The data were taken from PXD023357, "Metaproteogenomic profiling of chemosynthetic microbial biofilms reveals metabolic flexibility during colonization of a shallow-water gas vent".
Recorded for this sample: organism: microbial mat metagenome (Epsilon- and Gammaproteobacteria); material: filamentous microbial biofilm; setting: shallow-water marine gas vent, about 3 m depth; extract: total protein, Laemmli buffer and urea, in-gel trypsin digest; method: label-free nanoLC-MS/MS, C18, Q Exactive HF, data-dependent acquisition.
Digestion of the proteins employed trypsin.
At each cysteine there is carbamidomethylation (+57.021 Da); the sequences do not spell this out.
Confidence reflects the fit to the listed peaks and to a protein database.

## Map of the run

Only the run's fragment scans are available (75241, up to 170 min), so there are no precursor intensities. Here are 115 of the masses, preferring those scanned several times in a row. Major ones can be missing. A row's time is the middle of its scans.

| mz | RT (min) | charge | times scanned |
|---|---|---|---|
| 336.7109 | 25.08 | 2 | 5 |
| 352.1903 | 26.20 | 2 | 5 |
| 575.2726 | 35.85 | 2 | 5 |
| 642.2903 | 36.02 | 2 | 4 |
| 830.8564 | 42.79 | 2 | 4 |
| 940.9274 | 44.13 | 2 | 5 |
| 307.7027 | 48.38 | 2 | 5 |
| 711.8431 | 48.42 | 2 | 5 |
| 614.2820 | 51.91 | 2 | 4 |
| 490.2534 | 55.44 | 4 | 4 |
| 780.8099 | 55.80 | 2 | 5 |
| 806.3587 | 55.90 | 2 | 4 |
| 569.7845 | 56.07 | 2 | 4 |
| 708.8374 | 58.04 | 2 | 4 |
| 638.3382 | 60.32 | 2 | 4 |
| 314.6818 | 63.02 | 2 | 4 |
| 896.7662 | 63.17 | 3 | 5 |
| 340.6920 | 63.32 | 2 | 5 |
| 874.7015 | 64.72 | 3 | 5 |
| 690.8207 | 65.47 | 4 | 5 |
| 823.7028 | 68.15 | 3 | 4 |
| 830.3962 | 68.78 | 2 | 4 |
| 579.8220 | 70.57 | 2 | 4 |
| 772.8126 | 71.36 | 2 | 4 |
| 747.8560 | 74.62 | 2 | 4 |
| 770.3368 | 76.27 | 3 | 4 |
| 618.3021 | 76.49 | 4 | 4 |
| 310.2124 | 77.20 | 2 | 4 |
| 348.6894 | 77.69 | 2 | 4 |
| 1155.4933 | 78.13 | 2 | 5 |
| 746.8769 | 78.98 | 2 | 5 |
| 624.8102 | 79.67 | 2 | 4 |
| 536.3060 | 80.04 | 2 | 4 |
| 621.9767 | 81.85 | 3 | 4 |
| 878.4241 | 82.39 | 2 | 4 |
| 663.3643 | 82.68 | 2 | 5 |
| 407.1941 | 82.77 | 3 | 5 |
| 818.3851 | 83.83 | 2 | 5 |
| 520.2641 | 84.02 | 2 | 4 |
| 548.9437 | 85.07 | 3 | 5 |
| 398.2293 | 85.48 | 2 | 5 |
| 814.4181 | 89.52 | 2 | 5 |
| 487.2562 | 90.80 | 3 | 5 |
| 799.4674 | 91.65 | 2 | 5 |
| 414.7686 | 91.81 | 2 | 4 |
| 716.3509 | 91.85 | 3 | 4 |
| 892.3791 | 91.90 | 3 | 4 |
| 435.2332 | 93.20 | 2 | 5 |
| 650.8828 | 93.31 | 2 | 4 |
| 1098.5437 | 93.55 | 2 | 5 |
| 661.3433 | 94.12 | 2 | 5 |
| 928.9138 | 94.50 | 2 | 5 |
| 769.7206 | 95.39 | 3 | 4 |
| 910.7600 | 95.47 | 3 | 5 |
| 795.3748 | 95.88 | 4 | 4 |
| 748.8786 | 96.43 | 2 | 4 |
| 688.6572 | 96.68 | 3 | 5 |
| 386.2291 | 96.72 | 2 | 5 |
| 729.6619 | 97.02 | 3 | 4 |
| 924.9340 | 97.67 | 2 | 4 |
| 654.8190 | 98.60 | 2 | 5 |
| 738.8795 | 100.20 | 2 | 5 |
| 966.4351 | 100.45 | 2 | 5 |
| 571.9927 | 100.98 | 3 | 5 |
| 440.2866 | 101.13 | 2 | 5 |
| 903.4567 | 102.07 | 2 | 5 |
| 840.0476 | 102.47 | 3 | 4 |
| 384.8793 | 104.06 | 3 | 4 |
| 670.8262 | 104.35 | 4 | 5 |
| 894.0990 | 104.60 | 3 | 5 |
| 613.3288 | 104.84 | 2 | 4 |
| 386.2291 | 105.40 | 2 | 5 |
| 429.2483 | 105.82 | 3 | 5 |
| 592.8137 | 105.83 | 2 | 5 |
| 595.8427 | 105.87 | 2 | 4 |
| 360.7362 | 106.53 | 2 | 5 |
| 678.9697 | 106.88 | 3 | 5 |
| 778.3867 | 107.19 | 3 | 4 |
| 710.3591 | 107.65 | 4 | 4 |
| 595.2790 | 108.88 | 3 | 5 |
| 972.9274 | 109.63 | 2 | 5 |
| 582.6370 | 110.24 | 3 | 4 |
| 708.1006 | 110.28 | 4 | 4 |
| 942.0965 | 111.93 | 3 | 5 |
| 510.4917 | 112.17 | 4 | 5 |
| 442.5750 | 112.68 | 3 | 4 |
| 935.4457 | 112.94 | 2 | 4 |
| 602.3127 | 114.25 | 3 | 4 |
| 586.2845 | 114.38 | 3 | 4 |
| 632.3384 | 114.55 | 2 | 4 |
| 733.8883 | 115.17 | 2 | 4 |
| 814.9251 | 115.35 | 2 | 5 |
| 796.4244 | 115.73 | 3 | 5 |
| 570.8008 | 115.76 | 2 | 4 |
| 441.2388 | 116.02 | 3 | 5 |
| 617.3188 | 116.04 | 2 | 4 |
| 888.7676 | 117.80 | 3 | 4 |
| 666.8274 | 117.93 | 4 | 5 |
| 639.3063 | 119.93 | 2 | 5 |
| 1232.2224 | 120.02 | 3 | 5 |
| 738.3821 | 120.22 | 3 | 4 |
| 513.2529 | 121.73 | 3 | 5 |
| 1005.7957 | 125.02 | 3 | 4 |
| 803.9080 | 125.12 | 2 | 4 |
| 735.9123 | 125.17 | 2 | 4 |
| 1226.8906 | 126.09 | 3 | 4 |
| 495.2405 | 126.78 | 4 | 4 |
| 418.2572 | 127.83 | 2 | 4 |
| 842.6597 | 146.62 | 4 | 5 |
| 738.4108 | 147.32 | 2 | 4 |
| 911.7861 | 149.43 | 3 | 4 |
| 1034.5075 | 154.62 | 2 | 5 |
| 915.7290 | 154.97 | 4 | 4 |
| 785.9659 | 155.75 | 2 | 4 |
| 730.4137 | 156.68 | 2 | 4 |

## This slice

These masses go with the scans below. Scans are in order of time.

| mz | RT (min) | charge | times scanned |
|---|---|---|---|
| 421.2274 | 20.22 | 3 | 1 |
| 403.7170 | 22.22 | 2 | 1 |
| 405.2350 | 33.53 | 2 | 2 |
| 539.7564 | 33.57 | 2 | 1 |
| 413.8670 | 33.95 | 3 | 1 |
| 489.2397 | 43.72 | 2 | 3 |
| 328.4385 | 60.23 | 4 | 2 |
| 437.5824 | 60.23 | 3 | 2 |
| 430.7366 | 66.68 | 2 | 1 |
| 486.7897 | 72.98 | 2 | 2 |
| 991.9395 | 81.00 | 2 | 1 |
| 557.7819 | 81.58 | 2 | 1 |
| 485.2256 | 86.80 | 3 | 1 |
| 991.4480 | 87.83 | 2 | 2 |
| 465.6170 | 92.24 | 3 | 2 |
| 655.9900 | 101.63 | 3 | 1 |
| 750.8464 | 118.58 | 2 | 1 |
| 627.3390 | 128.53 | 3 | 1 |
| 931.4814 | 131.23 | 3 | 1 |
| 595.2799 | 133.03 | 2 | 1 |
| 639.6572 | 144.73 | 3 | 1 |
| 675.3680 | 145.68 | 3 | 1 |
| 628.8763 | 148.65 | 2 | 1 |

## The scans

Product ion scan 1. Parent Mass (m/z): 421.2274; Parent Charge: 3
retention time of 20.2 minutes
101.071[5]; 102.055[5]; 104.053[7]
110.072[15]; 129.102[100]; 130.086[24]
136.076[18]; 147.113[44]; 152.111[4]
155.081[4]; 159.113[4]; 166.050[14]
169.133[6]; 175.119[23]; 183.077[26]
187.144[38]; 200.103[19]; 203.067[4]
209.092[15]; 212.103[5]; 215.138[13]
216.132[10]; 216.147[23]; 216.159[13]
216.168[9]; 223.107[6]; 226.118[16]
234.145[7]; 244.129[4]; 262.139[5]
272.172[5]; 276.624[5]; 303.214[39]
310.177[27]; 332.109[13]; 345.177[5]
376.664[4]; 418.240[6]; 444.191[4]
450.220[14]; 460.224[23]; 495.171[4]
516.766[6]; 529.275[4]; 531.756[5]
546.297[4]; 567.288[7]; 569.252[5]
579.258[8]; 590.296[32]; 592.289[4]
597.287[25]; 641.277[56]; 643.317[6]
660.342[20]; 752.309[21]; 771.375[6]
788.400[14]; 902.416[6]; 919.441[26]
What it could be: {"KTIMQNQDKR": 0.99}
Assigned peaks: [(101.071, "imm(Q)"), (104.053, "imm(M)"), (152.111, "y2 2+"), (175.119, "y1"), (303.214, "y2"), (418.240, "y3"), (460.224, "y7 2+"), (516.766, "y8 2+"), (529.275, "y4-NH3"), (546.297, "y4"), (567.288, "y9 2+"), (643.317, "y5-NH3"), (660.342, "y5"), (771.375, "y6-NH3"), (788.400, "y6"), (902.416, "y7-NH3"), (919.441, "y7")]

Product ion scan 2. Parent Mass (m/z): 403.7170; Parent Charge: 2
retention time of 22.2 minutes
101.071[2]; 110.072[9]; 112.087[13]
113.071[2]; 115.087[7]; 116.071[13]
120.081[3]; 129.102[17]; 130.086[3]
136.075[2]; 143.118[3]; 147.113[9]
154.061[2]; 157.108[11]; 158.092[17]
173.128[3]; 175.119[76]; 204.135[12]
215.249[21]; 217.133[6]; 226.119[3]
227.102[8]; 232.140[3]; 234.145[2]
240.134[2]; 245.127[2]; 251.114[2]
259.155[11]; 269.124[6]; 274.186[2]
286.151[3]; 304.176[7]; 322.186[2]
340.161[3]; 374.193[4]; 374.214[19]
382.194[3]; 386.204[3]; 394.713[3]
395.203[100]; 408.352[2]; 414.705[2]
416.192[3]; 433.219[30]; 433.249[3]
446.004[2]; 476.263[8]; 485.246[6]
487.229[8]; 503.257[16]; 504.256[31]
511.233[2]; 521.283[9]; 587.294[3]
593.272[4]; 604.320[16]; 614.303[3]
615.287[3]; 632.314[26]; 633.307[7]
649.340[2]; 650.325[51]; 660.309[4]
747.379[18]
What it could be: {"RFEAAGR": 0.95}
Assigned peaks: [(112.087, "imm(R-NH3)"), (120.081, "imm(F)"), (157.108, "y1-H2O"), (158.092, "y1-NH3"), (175.119, "y1"), (232.140, "y2"), (286.151, "y3-NH3"), (304.176, "b2"), (374.214, "y4"), (394.713, "p-H2O 2+"), (395.203, "p-NH3 2+"), (416.192, "b3-NH3"), (433.219, "b3"), (476.263, "a4"), (485.246, "y5-H2O"), (487.229, "b4-NH3"), (503.257, "y5"), (504.256, "b4"), (604.320, "a6"), (614.303, "b6-H2O"), (615.287, "b6-NH3"), (632.314, "b6"), (650.325, "y6")]

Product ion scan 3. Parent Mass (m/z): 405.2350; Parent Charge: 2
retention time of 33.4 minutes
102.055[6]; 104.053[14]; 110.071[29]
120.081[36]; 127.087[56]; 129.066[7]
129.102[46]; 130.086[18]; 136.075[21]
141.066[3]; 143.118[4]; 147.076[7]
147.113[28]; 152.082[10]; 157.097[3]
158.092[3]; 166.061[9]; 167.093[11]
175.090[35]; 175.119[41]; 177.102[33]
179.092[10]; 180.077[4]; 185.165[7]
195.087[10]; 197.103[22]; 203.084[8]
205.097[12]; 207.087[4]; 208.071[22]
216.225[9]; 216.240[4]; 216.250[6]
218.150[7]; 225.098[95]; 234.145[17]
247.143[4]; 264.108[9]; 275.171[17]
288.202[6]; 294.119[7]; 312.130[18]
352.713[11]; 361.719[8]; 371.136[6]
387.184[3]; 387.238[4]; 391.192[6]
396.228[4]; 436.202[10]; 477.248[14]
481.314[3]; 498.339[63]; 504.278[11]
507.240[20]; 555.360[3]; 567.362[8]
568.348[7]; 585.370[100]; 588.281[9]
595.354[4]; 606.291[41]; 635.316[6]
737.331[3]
What it could be: {"SHSPILR": 0.98}
Assigned peaks: [(110.071, "imm(H)"), (158.092, "y1-NH3"), (175.119, "y1"), (197.103, "a2"), (205.097, "b4 2+"), (207.087, "b2-H2O"), (225.098, "b2"), (288.202, "y2"), (294.119, "b3-H2O"), (312.130, "b3"), (352.713, "y6-H2O 2+"), (361.719, "y6 2+"), (396.228, "p-H2O 2+"), (481.314, "y4-NH3"), (498.339, "y4"), (567.362, "y5-H2O"), (568.348, "y5-NH3"), (585.370, "y5")]

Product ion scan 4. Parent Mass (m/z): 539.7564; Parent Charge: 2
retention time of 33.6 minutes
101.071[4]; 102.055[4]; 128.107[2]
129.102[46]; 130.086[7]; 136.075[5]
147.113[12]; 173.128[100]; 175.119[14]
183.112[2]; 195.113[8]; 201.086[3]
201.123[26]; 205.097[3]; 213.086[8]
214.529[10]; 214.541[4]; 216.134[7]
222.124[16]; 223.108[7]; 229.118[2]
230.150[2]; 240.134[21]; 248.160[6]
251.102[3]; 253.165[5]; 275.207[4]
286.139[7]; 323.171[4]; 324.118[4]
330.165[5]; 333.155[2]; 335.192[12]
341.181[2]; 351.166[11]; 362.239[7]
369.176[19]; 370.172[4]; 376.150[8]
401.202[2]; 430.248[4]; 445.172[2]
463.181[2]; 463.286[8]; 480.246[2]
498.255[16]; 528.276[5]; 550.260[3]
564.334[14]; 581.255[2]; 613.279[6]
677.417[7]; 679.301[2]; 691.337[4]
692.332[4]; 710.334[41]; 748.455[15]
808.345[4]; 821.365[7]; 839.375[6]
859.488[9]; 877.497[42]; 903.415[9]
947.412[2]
What it could be: {"[Gln->pyro-Glu]-QKEPDYSTK": 0.99}
Assigned peaks: [(101.071, "imm(Q)"), (102.055, "imm(E)"), (129.102, "y1-H2O"), (130.086, "y1-NH3"), (136.075, "imm(Y)"), (147.113, "y1"), (222.124, "b2-H2O"), (223.108, "b2-NH3"), (230.150, "y2-H2O"), (240.134, "b2"), (248.160, "y2"), (335.192, "y3"), (341.181, "a3"), (351.166, "b3-H2O"), (369.176, "b3"), (376.150, "internal PDY"), (463.181, "internal PDYS"), (480.246, "y4-H2O"), (498.255, "y4"), (581.255, "b5"), (613.279, "y5"), (710.334, "y6"), (821.365, "y7-H2O"), (839.375, "y7")]
Apparently also in the isolation window: TVEALTTSKK/2 at m/z 539.31, with b2 201.123, y2 275.207, b3 330.165, y3 362.239, b4 401.202, y4 463.286, y5 564.334, y6 677.417, y7 748.455, y8 877.497

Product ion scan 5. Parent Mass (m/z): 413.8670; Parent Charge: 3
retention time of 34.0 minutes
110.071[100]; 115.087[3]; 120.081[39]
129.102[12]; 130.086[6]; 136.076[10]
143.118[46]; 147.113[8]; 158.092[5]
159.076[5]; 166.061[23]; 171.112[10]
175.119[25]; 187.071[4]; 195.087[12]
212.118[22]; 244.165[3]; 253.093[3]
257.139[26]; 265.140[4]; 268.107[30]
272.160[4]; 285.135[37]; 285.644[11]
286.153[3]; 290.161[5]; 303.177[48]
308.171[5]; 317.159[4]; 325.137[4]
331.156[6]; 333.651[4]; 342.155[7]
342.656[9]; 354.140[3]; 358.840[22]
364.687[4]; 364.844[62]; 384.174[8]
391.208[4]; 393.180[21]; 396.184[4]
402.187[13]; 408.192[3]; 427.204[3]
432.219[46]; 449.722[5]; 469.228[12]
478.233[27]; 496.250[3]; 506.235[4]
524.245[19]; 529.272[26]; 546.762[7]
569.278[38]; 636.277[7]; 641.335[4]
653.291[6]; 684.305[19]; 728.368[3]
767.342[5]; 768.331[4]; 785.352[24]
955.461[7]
What it could be: {"FHGLTDHEQR": 0.99}
Assigned peaks: [(110.071, "imm(H)"), (120.081, "imm(F)"), (143.118, "internal GL-CO"), (158.092, "y1-NH3"), (171.112, "internal GL"), (175.119, "y1"), (195.087, "internal HG"), (253.093, "internal DH"), (257.139, "a2"), (272.160, "internal GLT"), (285.135, "b2"), (286.153, "y2-NH3"), (303.177, "y2"), (308.171, "internal HGL"), (333.651, "y5-H2O 2+"), (342.155, "b3"), (342.656, "y5 2+"), (354.140, "internal TDH"), (364.844, "y9 3+"), (384.174, "y6-H2O 2+"), (393.180, "y6 2+"), (408.192, "p-NH3 3+"), (432.219, "y3"), (449.722, "y7 2+"), (469.228, "y8-H2O 2+"), (478.233, "y8 2+"), (546.762, "y9 2+"), (569.278, "y4"), (684.305, "y5"), (767.342, "y6-H2O"), (768.331, "y6-NH3"), (785.352, "y6"), (955.461, "y8")]

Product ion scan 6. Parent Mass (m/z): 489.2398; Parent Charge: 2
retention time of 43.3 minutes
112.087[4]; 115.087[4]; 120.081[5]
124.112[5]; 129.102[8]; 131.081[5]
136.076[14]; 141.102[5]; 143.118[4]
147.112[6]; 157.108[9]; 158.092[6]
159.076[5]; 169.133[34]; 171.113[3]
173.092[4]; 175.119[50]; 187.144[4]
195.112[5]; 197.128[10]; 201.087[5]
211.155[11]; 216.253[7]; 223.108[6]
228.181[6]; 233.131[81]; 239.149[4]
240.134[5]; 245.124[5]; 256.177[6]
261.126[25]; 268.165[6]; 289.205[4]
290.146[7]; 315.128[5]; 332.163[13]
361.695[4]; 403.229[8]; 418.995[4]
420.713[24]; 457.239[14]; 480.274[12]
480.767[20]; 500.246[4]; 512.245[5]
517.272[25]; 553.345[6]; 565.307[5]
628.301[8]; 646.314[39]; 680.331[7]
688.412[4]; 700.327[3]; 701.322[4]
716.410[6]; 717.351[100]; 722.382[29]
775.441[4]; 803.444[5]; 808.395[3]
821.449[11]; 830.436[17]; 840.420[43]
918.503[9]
What it could be: {"M[Oxidation]LAENIDR": 0.99}
Assigned peaks: [(112.087, "imm(R-NH3)"), (157.108, "y1-H2O"), (158.092, "y1-NH3"), (173.092, "internal AE-CO"), (175.119, "y1"), (197.128, "b2-CH4SO"), (201.087, "internal AE"), (233.131, "a2"), (261.126, "b2"), (268.165, "b3-CH4SO"), (290.146, "y2"), (315.128, "internal AEN"), (332.163, "b3"), (403.229, "y3"), (457.239, "p-CH4SO 2+"), (500.246, "y4-NH3"), (517.272, "y4"), (628.301, "y5-H2O"), (646.314, "y5"), (700.327, "y6-NH3"), (717.351, "y6"), (830.436, "y7")]

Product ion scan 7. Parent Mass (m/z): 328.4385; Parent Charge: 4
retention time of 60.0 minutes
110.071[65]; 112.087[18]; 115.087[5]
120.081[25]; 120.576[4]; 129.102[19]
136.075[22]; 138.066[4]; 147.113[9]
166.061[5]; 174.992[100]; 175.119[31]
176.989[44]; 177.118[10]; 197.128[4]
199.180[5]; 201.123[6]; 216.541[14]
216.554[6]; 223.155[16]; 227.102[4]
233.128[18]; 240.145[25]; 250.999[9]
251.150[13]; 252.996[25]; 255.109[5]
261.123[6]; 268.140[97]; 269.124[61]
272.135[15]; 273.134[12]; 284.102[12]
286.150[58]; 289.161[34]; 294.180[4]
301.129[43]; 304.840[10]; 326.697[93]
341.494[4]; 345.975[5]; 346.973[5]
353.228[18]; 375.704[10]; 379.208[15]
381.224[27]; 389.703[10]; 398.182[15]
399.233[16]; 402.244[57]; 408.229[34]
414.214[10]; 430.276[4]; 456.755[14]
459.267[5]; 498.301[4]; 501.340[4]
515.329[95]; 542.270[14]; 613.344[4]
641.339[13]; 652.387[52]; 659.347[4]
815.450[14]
What it could be: {"ERLPYHIINR": 0.99}
Assigned peaks: [(110.071, "imm(H)"), (112.087, "imm(R-NH3)"), (136.075, "imm(Y)"), (175.119, "y1"), (223.155, "internal HI-CO"), (233.128, "internal PY-CO"), (251.150, "internal HI"), (261.123, "internal PY"), (268.140, "b2-H2O"), (269.124, "b2-NH3"), (272.135, "y2-NH3"), (273.134, "internal YH-CO"), (286.150, "b2"), (289.161, "y2"), (301.129, "internal YH"), (304.840, "y7 3+"), (326.697, "y5 2+"), (381.224, "b3-H2O"), (389.703, "b6-H2O 2+"), (398.182, "internal PYH"), (399.233, "b3"), (402.244, "y3"), (408.229, "y6 2+"), (414.214, "internal YHI"), (456.755, "y7 2+"), (498.301, "y4-NH3"), (515.329, "y4"), (641.339, "b5-H2O"), (652.387, "y5"), (659.347, "b5"), (815.450, "y6")]

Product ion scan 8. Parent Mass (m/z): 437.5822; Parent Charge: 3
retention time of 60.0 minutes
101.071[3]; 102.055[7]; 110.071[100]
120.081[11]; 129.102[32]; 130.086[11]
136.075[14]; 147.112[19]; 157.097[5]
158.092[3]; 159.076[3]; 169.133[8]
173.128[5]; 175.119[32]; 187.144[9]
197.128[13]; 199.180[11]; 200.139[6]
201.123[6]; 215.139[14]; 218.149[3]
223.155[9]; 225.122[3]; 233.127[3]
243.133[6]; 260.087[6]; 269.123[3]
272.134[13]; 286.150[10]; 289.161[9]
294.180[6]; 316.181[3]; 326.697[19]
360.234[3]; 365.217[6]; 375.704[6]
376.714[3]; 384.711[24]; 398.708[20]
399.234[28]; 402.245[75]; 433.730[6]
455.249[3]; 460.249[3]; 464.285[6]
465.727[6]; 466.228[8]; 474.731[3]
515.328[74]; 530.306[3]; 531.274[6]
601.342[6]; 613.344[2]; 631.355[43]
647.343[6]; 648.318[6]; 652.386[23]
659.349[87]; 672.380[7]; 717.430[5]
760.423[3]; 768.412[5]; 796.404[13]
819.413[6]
The same neutral mass as scan 7, at another charge and at about the same time. Shared peaks include scan 7's b3, b5, y1, y2, y3, y4, y5 and y5 2+.
What it could be: {"ERLPYHIINR": 0.99}
Assigned peaks: [(102.055, "a1"), (110.071, "imm(H)"), (136.075, "imm(Y)"), (158.092, "y1-NH3"), (175.119, "y1"), (269.123, "b2-NH3"), (272.134, "y2-NH3"), (286.150, "b2"), (289.161, "y2"), (326.697, "y5 2+"), (398.708, "b6 2+"), (399.234, "b3"), (402.245, "y3"), (455.249, "b7 2+"), (515.328, "y4"), (530.306, "internal RLPY"), (631.355, "a5"), (652.386, "y5"), (659.349, "b5"), (768.412, "a6"), (796.404, "b6")]

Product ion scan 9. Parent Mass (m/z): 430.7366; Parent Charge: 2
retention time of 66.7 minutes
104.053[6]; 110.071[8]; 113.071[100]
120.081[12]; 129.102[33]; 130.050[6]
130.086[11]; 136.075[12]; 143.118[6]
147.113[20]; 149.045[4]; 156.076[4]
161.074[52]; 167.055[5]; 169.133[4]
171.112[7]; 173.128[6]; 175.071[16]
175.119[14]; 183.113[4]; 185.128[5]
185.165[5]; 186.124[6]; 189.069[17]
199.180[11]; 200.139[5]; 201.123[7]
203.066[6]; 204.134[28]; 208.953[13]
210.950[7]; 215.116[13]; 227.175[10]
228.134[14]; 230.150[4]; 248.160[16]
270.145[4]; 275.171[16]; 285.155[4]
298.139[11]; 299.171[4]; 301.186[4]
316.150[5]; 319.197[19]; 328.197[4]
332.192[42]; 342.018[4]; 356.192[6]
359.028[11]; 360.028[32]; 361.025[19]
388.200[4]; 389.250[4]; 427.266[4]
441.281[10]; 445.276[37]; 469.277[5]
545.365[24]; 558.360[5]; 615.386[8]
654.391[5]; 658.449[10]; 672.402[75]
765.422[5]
What it could be: {"GMGGILGAGK": 0.99}
Assigned peaks: [(104.053, "imm(M)"), (129.102, "y1-H2O"), (130.086, "y1-NH3"), (147.113, "y1"), (161.074, "a2"), (186.124, "y2-H2O"), (189.069, "b2"), (204.134, "y2"), (228.134, "internal GGI"), (275.171, "y3"), (299.171, "internal LGAG"), (332.192, "y4"), (445.276, "y5"), (558.360, "y6"), (615.386, "y7"), (672.402, "y8")]

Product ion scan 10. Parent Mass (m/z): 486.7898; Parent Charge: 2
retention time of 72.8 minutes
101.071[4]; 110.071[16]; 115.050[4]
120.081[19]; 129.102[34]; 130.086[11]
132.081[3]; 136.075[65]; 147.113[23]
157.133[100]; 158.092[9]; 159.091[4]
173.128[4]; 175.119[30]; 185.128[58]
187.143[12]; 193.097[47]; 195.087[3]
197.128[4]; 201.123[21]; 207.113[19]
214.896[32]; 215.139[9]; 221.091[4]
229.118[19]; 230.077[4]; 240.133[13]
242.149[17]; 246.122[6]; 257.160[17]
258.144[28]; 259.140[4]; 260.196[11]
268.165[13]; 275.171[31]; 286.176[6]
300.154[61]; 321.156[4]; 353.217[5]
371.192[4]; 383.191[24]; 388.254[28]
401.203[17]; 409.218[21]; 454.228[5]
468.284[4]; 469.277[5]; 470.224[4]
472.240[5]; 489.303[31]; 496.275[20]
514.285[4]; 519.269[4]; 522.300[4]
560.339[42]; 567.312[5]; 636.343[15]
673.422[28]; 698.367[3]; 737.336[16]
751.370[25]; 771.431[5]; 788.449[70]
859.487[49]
What it could be: {"LADLATLQK": 0.99}
Assigned peaks: [(101.071, "imm(Q)"), (129.102, "y1-H2O"), (130.086, "y1-NH3"), (147.113, "y1"), (157.133, "a2"), (185.128, "b2"), (187.143, "internal TL-CO"), (197.128, "internal TL-H2O"), (201.123, "internal DL-CO"), (215.139, "internal TL"), (229.118, "internal DL"), (242.149, "internal LQ"), (257.160, "y2-H2O"), (258.144, "y2-NH3"), (268.165, "internal LAT-H2O"), (275.171, "y2"), (286.176, "internal LAT"), (300.154, "b3"), (371.192, "internal ADLA"), (388.254, "y3"), (401.203, "internal DLAT"), (489.303, "y4"), (560.339, "y5"), (567.312, "b6-H2O"), (673.422, "y6"), (788.449, "y7"), (859.487, "y8")]

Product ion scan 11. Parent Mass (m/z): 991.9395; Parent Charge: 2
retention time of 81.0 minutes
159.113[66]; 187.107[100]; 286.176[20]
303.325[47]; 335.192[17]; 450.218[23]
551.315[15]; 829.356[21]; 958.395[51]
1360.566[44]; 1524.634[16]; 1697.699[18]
What it could be: {"SVVSSYDSSIESEYN[Deamidated]STK": 0.90}
Assigned peaks: [(159.113, "a2"), (187.107, "b2"), (286.176, "b3"), (335.192, "y3"), (450.218, "y4"), (829.356, "y7"), (958.395, "y8"), (1360.566, "y12"), (1697.699, "y15")]

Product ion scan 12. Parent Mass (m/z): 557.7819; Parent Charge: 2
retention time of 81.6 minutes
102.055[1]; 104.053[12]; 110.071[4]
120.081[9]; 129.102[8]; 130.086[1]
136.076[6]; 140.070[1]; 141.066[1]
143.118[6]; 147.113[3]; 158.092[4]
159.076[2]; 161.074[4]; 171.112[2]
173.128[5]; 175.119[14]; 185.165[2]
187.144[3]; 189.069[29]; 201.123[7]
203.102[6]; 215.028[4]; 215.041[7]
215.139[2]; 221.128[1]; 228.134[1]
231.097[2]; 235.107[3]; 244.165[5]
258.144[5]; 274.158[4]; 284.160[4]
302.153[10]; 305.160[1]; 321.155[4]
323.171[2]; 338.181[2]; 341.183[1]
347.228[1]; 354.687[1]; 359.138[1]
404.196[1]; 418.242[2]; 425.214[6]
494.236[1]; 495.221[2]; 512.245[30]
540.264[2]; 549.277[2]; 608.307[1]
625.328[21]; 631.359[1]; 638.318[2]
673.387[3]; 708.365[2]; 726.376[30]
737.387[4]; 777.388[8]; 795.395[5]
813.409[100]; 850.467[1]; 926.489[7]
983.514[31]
What it could be: {"MGISTISSYR": 0.99}
Assigned peaks: [(104.053, "imm(M)"), (136.076, "imm(Y)"), (143.118, "internal GI-CO"), (158.092, "y1-NH3"), (161.074, "a2"), (171.112, "internal GI"), (173.128, "internal IS-CO"), (175.119, "y1"), (187.144, "internal TI-CO"), (189.069, "b2"), (201.123, "internal IS"), (215.139, "internal TI"), (258.144, "internal GIS"), (274.158, "a3"), (302.153, "b3"), (321.155, "y2-NH3"), (338.181, "y2"), (354.687, "y6-H2O 2+"), (425.214, "y3"), (494.236, "y4-H2O"), (495.221, "y4-NH3"), (512.245, "y4"), (608.307, "y5-NH3"), (625.328, "y5"), (708.365, "y6-H2O"), (726.376, "y6"), (777.388, "b8"), (795.395, "y7-H2O"), (813.409, "y7"), (926.489, "y8"), (983.514, "y9")]

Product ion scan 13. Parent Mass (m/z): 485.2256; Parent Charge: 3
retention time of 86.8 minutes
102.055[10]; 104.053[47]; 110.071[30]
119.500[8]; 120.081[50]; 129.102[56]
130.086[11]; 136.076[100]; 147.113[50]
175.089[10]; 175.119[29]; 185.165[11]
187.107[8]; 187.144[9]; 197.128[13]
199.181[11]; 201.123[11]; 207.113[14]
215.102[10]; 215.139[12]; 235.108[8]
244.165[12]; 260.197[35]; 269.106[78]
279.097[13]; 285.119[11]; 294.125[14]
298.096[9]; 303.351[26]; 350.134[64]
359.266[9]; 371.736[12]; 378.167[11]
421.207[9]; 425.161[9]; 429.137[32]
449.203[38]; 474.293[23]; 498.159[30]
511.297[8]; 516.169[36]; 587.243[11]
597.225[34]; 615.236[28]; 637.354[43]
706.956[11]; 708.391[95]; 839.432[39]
What it could be: {"MHCSVMAYDVIK": 0.99}
Assigned peaks: [(104.053, "imm(M)"), (110.071, "imm(H)"), (129.102, "y1-H2O"), (130.086, "y1-NH3"), (136.076, "imm(Y)"), (147.113, "y1"), (187.107, "internal SV"), (207.113, "internal AY-CO"), (215.102, "internal DV"), (235.108, "internal AY"), (260.197, "y2"), (269.106, "b2"), (279.097, "internal YD"), (298.096, "internal HC"), (350.134, "internal AYD"), (359.266, "y3"), (378.167, "internal YDV"), (429.137, "b3"), (449.203, "internal AYDV"), (474.293, "y4"), (498.159, "b4-H2O"), (516.169, "b4"), (587.243, "a5"), (597.225, "b5-H2O"), (615.236, "b5"), (637.354, "y5"), (708.391, "y6"), (839.432, "y7")]

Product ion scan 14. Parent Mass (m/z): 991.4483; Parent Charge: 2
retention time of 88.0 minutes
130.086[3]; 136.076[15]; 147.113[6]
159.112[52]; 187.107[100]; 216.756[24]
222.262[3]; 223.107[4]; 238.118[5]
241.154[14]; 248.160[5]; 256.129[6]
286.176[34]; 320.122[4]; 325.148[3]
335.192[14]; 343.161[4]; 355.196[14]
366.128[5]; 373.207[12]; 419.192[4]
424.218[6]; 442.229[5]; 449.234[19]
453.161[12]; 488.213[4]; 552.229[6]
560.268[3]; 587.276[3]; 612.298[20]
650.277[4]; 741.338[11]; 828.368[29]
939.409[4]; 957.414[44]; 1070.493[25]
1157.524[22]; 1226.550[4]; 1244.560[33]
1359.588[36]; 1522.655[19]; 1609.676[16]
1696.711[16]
Against scan 11, this peptide measures about 0.98 Da lighter. The peaks in common include scan 11's b2, b3 and y3. Moved by the same mass: scan 11's y4 to 449.234, y7 to 828.368, y8 to 957.414, y12 to 1359.588, y15 to 1696.711.
What it could be: {"SVVSSYDSSIESEYNSTK": 0.99}
Assigned peaks: [(130.086, "y1-NH3"), (136.076, "imm(Y)"), (147.113, "y1"), (159.112, "a2"), (187.107, "b2"), (248.160, "y2"), (286.176, "b3"), (335.192, "y3"), (355.196, "b4-H2O"), (366.128, "internal SYD"), (373.207, "b4"), (442.229, "b5-H2O"), (449.234, "y4"), (453.161, "internal SSYD"), (612.298, "y5"), (741.338, "y6"), (828.368, "y7"), (939.409, "y8-H2O"), (957.414, "y8"), (1070.493, "y9"), (1157.524, "y10"), (1226.550, "y11-H2O"), (1244.560, "y11"), (1359.588, "y12"), (1522.655, "y13"), (1609.676, "y14"), (1696.711, "y15")]

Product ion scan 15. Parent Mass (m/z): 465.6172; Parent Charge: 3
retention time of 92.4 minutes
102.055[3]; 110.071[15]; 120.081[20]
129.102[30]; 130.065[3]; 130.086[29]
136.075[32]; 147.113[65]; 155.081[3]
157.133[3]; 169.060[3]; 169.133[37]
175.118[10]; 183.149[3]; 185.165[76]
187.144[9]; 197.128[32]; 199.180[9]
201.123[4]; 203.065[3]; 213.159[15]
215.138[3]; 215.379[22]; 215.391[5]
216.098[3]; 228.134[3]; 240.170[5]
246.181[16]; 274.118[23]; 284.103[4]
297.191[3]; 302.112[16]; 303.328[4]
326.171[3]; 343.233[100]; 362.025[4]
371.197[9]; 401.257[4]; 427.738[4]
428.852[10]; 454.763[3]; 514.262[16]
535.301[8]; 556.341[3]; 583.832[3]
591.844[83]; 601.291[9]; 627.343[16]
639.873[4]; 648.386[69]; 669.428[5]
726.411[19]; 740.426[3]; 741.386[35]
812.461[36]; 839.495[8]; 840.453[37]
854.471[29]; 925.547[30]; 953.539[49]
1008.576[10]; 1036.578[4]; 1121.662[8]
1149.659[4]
What it could be: {"VLIREDLNVPVK": 0.99}
Assigned peaks: [(102.055, "imm(E)"), (129.102, "y1-H2O"), (130.086, "y1-NH3"), (147.113, "y1"), (169.133, "internal VP-CO"), (185.165, "a2"), (197.128, "internal VP"), (213.159, "b2"), (228.134, "internal LN"), (246.181, "y2"), (297.191, "b5-H2O 2+"), (343.233, "y3"), (514.262, "internal IRED"), (535.301, "y9 2+"), (556.341, "y5"), (591.844, "y10 2+"), (639.873, "y11-NH3 2+"), (648.386, "y11 2+"), (669.428, "y6"), (726.411, "b6"), (839.495, "b7"), (925.547, "a8"), (953.539, "b8"), (1121.662, "a10"), (1149.659, "b10")]

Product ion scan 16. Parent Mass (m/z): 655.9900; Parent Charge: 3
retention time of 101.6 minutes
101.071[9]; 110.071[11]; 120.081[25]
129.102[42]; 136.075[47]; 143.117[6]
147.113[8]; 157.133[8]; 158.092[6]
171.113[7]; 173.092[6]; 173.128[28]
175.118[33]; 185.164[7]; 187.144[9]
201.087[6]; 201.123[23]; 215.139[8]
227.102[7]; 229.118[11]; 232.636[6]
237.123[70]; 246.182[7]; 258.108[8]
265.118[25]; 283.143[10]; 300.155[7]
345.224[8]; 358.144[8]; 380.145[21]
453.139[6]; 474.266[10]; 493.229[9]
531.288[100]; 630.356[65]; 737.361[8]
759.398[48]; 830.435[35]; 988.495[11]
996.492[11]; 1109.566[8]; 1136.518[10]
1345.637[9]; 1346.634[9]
What it could be: {"TYDLKPEMSAAEVGEAVR": 0.99}
Assigned peaks: [(136.075, "imm(Y)"), (143.117, "internal AV-CO"), (158.092, "y1-NH3"), (171.113, "internal AV"), (173.092, "internal AE-CO"), (175.118, "y1"), (201.087, "internal AE"), (201.123, "internal DL-CO"), (227.102, "internal PE"), (229.118, "internal DL"), (237.123, "a2"), (258.108, "internal GEA"), (265.118, "b2"), (300.155, "internal AEV"), (345.224, "y3"), (358.144, "internal PEM"), (380.145, "b3"), (474.266, "y4"), (493.229, "b4"), (531.288, "y5"), (630.356, "y6"), (759.398, "y7"), (830.435, "y8"), (988.495, "y10"), (1136.518, "b10"), (1345.637, "y13"), (1346.634, "y13 13C")]

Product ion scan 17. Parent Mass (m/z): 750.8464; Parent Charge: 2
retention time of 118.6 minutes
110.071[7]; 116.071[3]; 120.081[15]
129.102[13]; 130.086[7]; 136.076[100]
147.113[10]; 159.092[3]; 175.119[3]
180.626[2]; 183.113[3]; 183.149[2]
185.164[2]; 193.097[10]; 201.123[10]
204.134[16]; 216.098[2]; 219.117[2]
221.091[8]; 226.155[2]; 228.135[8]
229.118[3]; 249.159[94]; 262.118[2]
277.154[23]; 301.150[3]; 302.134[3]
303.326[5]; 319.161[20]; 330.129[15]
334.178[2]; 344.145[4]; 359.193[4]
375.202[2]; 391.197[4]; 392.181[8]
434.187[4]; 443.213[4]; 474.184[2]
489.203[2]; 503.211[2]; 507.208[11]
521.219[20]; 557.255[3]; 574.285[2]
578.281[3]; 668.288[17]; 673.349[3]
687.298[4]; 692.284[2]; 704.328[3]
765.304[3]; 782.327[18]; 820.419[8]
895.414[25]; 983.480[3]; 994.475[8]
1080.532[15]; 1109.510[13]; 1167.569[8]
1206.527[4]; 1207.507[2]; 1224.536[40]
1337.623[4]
What it could be: {"YIDDVLNFSDN[Deamidated]GK": 0.99}
Assigned peaks: [(120.081, "imm(F)"), (129.102, "y1-H2O"), (130.086, "y1-NH3"), (136.076, "imm(Y)"), (147.113, "y1"), (201.123, "internal ID-CO"), (204.134, "y2"), (228.135, "internal LN"), (229.118, "internal ID"), (249.159, "a2"), (262.118, "internal NF"), (277.154, "b2"), (301.150, "y3-H2O"), (302.134, "y3-NH3"), (319.161, "y3"), (330.129, "internal DDV"), (344.145, "internal IDD"), (375.202, "internal LNF"), (392.181, "b3"), (434.187, "y4"), (443.213, "internal IDDV"), (503.211, "y5-H2O"), (507.208, "b4"), (521.219, "y5"), (668.288, "y6"), (765.304, "y7-NH3"), (782.327, "y7"), (895.414, "y8"), (994.475, "y9"), (1109.510, "y10"), (1206.527, "y11-H2O"), (1207.507, "y11-NH3"), (1224.536, "y11"), (1337.623, "y12")]

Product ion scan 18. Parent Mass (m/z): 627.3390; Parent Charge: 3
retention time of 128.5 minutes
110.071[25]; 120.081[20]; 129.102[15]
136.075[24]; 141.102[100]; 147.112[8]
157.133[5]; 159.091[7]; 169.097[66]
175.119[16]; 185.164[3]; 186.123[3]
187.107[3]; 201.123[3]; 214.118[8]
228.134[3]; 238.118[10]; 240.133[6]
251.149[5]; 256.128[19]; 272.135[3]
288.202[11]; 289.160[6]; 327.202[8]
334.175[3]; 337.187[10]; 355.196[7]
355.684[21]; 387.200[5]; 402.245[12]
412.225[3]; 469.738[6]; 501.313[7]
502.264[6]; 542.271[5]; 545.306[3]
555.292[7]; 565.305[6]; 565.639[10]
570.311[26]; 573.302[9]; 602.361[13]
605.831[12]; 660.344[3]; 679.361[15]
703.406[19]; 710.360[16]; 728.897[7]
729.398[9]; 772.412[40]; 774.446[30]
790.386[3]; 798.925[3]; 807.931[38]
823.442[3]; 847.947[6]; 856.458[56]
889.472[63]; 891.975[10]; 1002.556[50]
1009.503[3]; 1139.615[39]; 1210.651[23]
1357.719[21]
What it could be: {"PAPASVFAHLDATTVLNR": 0.99}
Assigned peaks: [(110.071, "imm(H)"), (120.081, "imm(F)"), (141.102, "a2"), (169.097, "b2"), (175.119, "y1"), (187.107, "internal SV"), (201.123, "internal TV"), (228.134, "internal LN"), (238.118, "internal PAS-H2O"), (240.133, "internal APA"), (251.149, "internal HL"), (256.128, "internal PAS"), (272.135, "y2-NH3"), (289.160, "y2"), (327.202, "internal VLN"), (334.175, "internal SVF"), (337.187, "b4"), (355.196, "internal PASV"), (402.245, "y3"), (501.313, "y4"), (502.264, "internal PASVF"), (570.311, "y10 2+"), (573.302, "internal PASVFA"), (602.361, "y5"), (605.831, "y11 2+"), (679.361, "y12 2+"), (703.406, "y6"), (728.897, "y13 2+"), (729.398, "y13 2+ 13C"), (772.412, "y14 2+"), (774.446, "y7"), (798.925, "y15-H2O 2+"), (807.931, "y15 2+"), (847.947, "y16-NH3 2+"), (856.458, "y16 2+"), (889.472, "y8"), (891.975, "y17 2+"), (1002.556, "y9"), (1139.615, "y10"), (1210.651, "y11"), (1357.719, "y12")]

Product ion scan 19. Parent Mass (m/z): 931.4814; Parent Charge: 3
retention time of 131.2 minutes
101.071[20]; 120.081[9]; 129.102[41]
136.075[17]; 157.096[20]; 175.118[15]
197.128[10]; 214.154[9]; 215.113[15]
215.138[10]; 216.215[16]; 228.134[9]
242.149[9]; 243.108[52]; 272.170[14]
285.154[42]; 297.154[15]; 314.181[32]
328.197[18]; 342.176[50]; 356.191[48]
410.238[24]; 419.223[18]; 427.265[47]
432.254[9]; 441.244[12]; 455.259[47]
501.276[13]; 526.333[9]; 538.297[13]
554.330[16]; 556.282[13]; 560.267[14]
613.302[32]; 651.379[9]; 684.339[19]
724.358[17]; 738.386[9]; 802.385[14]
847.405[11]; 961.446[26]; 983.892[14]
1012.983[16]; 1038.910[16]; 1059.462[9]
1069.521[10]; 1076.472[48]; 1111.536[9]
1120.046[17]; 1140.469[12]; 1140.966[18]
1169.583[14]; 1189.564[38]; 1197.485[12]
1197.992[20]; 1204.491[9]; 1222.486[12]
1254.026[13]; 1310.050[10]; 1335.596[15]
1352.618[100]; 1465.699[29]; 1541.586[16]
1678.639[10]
What it could be: {"VGGGAIVTLSSTGNLIYIDNYAGHGTNK": 0.99}
Assigned peaks: [(129.102, "a2"), (136.075, "imm(Y)"), (157.096, "b2"), (197.128, "internal TL-H2O"), (215.138, "internal TL"), (228.134, "internal NL"), (242.149, "internal GAI"), (243.108, "internal GGGA"), (285.154, "internal GNL"), (314.181, "a5"), (342.176, "b5"), (419.223, "y4"), (427.265, "a6"), (455.259, "b6"), (526.333, "a7"), (554.330, "b7"), (556.282, "y5"), (613.302, "y6"), (684.339, "y7"), (847.405, "y8"), (961.446, "y9"), (1012.983, "y19 2+"), (1069.521, "y20 2+"), (1076.472, "y10"), (1111.536, "y21-NH3 2+"), (1120.046, "y21 2+"), (1169.583, "y22 2+"), (1189.564, "y11"), (1335.596, "y12-NH3"), (1352.618, "y12"), (1465.699, "y13")]

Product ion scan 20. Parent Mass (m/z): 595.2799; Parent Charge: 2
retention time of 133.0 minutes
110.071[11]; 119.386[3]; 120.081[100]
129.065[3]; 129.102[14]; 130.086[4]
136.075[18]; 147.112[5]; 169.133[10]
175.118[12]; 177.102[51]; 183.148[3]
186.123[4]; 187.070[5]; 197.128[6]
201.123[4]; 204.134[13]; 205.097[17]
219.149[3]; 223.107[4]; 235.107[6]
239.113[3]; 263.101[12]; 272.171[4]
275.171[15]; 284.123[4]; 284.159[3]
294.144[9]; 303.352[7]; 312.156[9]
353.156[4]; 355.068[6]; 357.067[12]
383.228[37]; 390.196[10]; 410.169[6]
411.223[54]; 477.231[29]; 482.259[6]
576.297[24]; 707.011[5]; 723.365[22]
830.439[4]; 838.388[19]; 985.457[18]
What it could be: {"GFFDFVSDAGK": 0.99}
Assigned peaks: [(120.081, "imm(F)"), (129.065, "internal AG"), (129.102, "y1-H2O"), (130.086, "y1-NH3"), (147.112, "y1"), (177.102, "a2"), (186.123, "y2-H2O"), (187.070, "internal DA"), (204.134, "y2"), (205.097, "b2"), (235.107, "internal FD-CO"), (263.101, "internal FD"), (275.171, "y3"), (390.196, "y4"), (410.169, "internal FFD"), (477.231, "y5"), (576.297, "y6"), (723.365, "y7"), (838.388, "y8"), (985.457, "y9")]

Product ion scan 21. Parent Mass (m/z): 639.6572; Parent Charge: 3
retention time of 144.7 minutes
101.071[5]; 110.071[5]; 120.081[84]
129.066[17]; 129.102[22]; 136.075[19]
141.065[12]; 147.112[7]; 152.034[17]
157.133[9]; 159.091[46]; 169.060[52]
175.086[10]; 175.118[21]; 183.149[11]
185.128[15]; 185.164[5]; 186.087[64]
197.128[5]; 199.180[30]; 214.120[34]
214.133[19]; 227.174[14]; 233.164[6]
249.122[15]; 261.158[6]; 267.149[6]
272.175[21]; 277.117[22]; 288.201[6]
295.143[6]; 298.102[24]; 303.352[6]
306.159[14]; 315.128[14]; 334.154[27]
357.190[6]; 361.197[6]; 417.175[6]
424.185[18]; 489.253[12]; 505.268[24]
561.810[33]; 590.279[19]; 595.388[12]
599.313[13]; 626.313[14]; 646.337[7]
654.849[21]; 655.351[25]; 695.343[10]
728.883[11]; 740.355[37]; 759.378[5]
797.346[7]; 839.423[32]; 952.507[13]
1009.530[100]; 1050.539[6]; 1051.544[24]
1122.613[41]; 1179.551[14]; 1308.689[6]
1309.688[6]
What it could be: {"GQEFFWIGLVNHQWR": 0.99}
Assigned peaks: [(101.071, "imm(Q)"), (110.071, "imm(H)"), (120.081, "imm(F)"), (159.091, "imm(W)"), (169.060, "b2-NH3"), (175.118, "y1"), (186.087, "b2"), (214.120, "internal VN"), (249.122, "internal EF-CO"), (267.149, "internal FF-CO"), (277.117, "internal EF"), (295.143, "internal FF"), (298.102, "b3-NH3"), (306.159, "internal FW-CO"), (315.128, "b3"), (334.154, "internal FW"), (357.190, "internal WIG"), (361.197, "y2"), (424.185, "internal EFF"), (489.253, "y3"), (505.268, "y8 2+"), (561.810, "y9 2+"), (626.313, "y4"), (646.337, "y10-NH3 2+"), (654.849, "y10 2+"), (655.351, "y10 2+ 13C"), (740.355, "y5"), (839.423, "y6"), (952.507, "y7"), (1009.530, "y8"), (1122.613, "y9"), (1308.689, "y10"), (1309.688, "y10 13C")]

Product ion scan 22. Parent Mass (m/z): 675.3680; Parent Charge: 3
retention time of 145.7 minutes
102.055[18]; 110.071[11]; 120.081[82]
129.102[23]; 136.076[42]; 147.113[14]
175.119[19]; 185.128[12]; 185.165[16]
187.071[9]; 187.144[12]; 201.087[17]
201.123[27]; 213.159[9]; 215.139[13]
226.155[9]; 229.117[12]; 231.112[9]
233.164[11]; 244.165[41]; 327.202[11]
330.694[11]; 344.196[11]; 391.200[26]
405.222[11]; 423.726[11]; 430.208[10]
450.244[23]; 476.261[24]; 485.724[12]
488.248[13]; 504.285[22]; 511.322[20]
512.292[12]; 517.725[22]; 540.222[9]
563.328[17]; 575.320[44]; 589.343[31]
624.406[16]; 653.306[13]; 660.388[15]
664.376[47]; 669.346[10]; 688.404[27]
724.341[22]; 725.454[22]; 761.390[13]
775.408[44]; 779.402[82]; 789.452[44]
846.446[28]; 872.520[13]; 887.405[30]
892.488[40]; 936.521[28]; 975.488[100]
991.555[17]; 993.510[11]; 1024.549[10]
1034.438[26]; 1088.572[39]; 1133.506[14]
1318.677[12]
What it could be: {"HGPIALADAELFTIALM[Oxidation]PK": 0.99}
Assigned peaks: [(102.055, "imm(E)"), (110.071, "imm(H)"), (120.081, "imm(F)"), (129.102, "y1-H2O"), (147.113, "y1"), (185.128, "internal IA"), (187.071, "internal AD"), (187.144, "internal TI-CO"), (201.087, "internal AE"), (215.139, "internal TI"), (226.155, "y2-H2O"), (244.165, "y2"), (327.202, "y3-CH4SO"), (330.694, "b7 2+"), (391.200, "y3"), (405.222, "b4"), (423.726, "b9 2+"), (476.261, "b5"), (488.248, "b10 2+"), (504.285, "y4"), (511.322, "y5-CH4SO"), (575.320, "y5"), (589.343, "b6"), (624.406, "y6-CH4SO"), (660.388, "b7"), (688.404, "y6"), (725.454, "y7-CH4SO"), (775.408, "b8"), (789.452, "y7"), (846.446, "b9"), (872.520, "y8-CH4SO"), (936.521, "y8"), (975.488, "b10"), (1088.572, "b11"), (1318.677, "b13-H2O")]

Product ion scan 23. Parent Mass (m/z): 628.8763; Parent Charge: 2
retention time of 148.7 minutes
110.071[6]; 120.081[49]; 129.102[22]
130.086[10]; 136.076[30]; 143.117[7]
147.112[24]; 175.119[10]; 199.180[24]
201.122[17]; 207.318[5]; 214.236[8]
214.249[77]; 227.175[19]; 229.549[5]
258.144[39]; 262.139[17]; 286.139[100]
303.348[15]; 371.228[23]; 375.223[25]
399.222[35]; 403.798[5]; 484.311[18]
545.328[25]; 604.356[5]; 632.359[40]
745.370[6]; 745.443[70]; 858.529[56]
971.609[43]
What it could be: {"DGILILSGILDK": 0.99}
Assigned peaks: [(129.102, "y1-H2O"), (130.086, "y1-NH3"), (147.112, "y1"), (199.180, "internal IL-CO"), (201.122, "internal LS"), (227.175, "internal IL"), (258.144, "a3"), (262.139, "y2"), (286.139, "b3"), (371.228, "a4"), (375.223, "y3"), (399.222, "b4"), (545.328, "y5"), (632.359, "y6"), (745.443, "y7"), (858.529, "y8"), (971.609, "y9")]

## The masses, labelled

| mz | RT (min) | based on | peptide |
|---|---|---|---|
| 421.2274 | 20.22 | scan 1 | KTIMQNQDKR |
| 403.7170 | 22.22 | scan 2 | RFEAAGR |
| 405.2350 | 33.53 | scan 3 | SHSPILR |
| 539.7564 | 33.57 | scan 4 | [Gln->pyro-Glu]-QKEPDYSTK |
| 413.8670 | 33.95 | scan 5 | FHGLTDHEQR |
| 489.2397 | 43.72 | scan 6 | M[Oxidation]LAENIDR |
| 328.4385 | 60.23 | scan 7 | ERLPYHIINR |
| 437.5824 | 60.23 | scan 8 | ERLPYHIINR |
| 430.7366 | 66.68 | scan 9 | GMGGILGAGK |
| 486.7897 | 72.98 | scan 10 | LADLATLQK |
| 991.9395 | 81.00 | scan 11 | SVVSSYDSSIESEYN[Deamidated]STK |
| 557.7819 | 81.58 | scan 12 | MGISTISSYR |
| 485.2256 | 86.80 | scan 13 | MHCSVMAYDVIK |
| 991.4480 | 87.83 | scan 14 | SVVSSYDSSIESEYNSTK |
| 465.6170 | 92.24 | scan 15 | VLIREDLNVPVK |
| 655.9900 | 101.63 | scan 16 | TYDLKPEMSAAEVGEAVR |
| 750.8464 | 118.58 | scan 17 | YIDDVLNFSDN[Deamidated]GK |
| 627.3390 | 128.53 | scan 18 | PAPASVFAHLDATTVLNR |
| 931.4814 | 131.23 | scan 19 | VGGGAIVTLSSTGNLIYIDNYAGHGTNK |
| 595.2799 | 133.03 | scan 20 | GFFDFVSDAGK |
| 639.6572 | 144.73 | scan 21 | GQEFFWIGLVNHQWR |
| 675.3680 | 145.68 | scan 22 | HGPIALADAELFTIALM[Oxidation]PK |
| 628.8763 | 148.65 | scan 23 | DGILILSGILDK |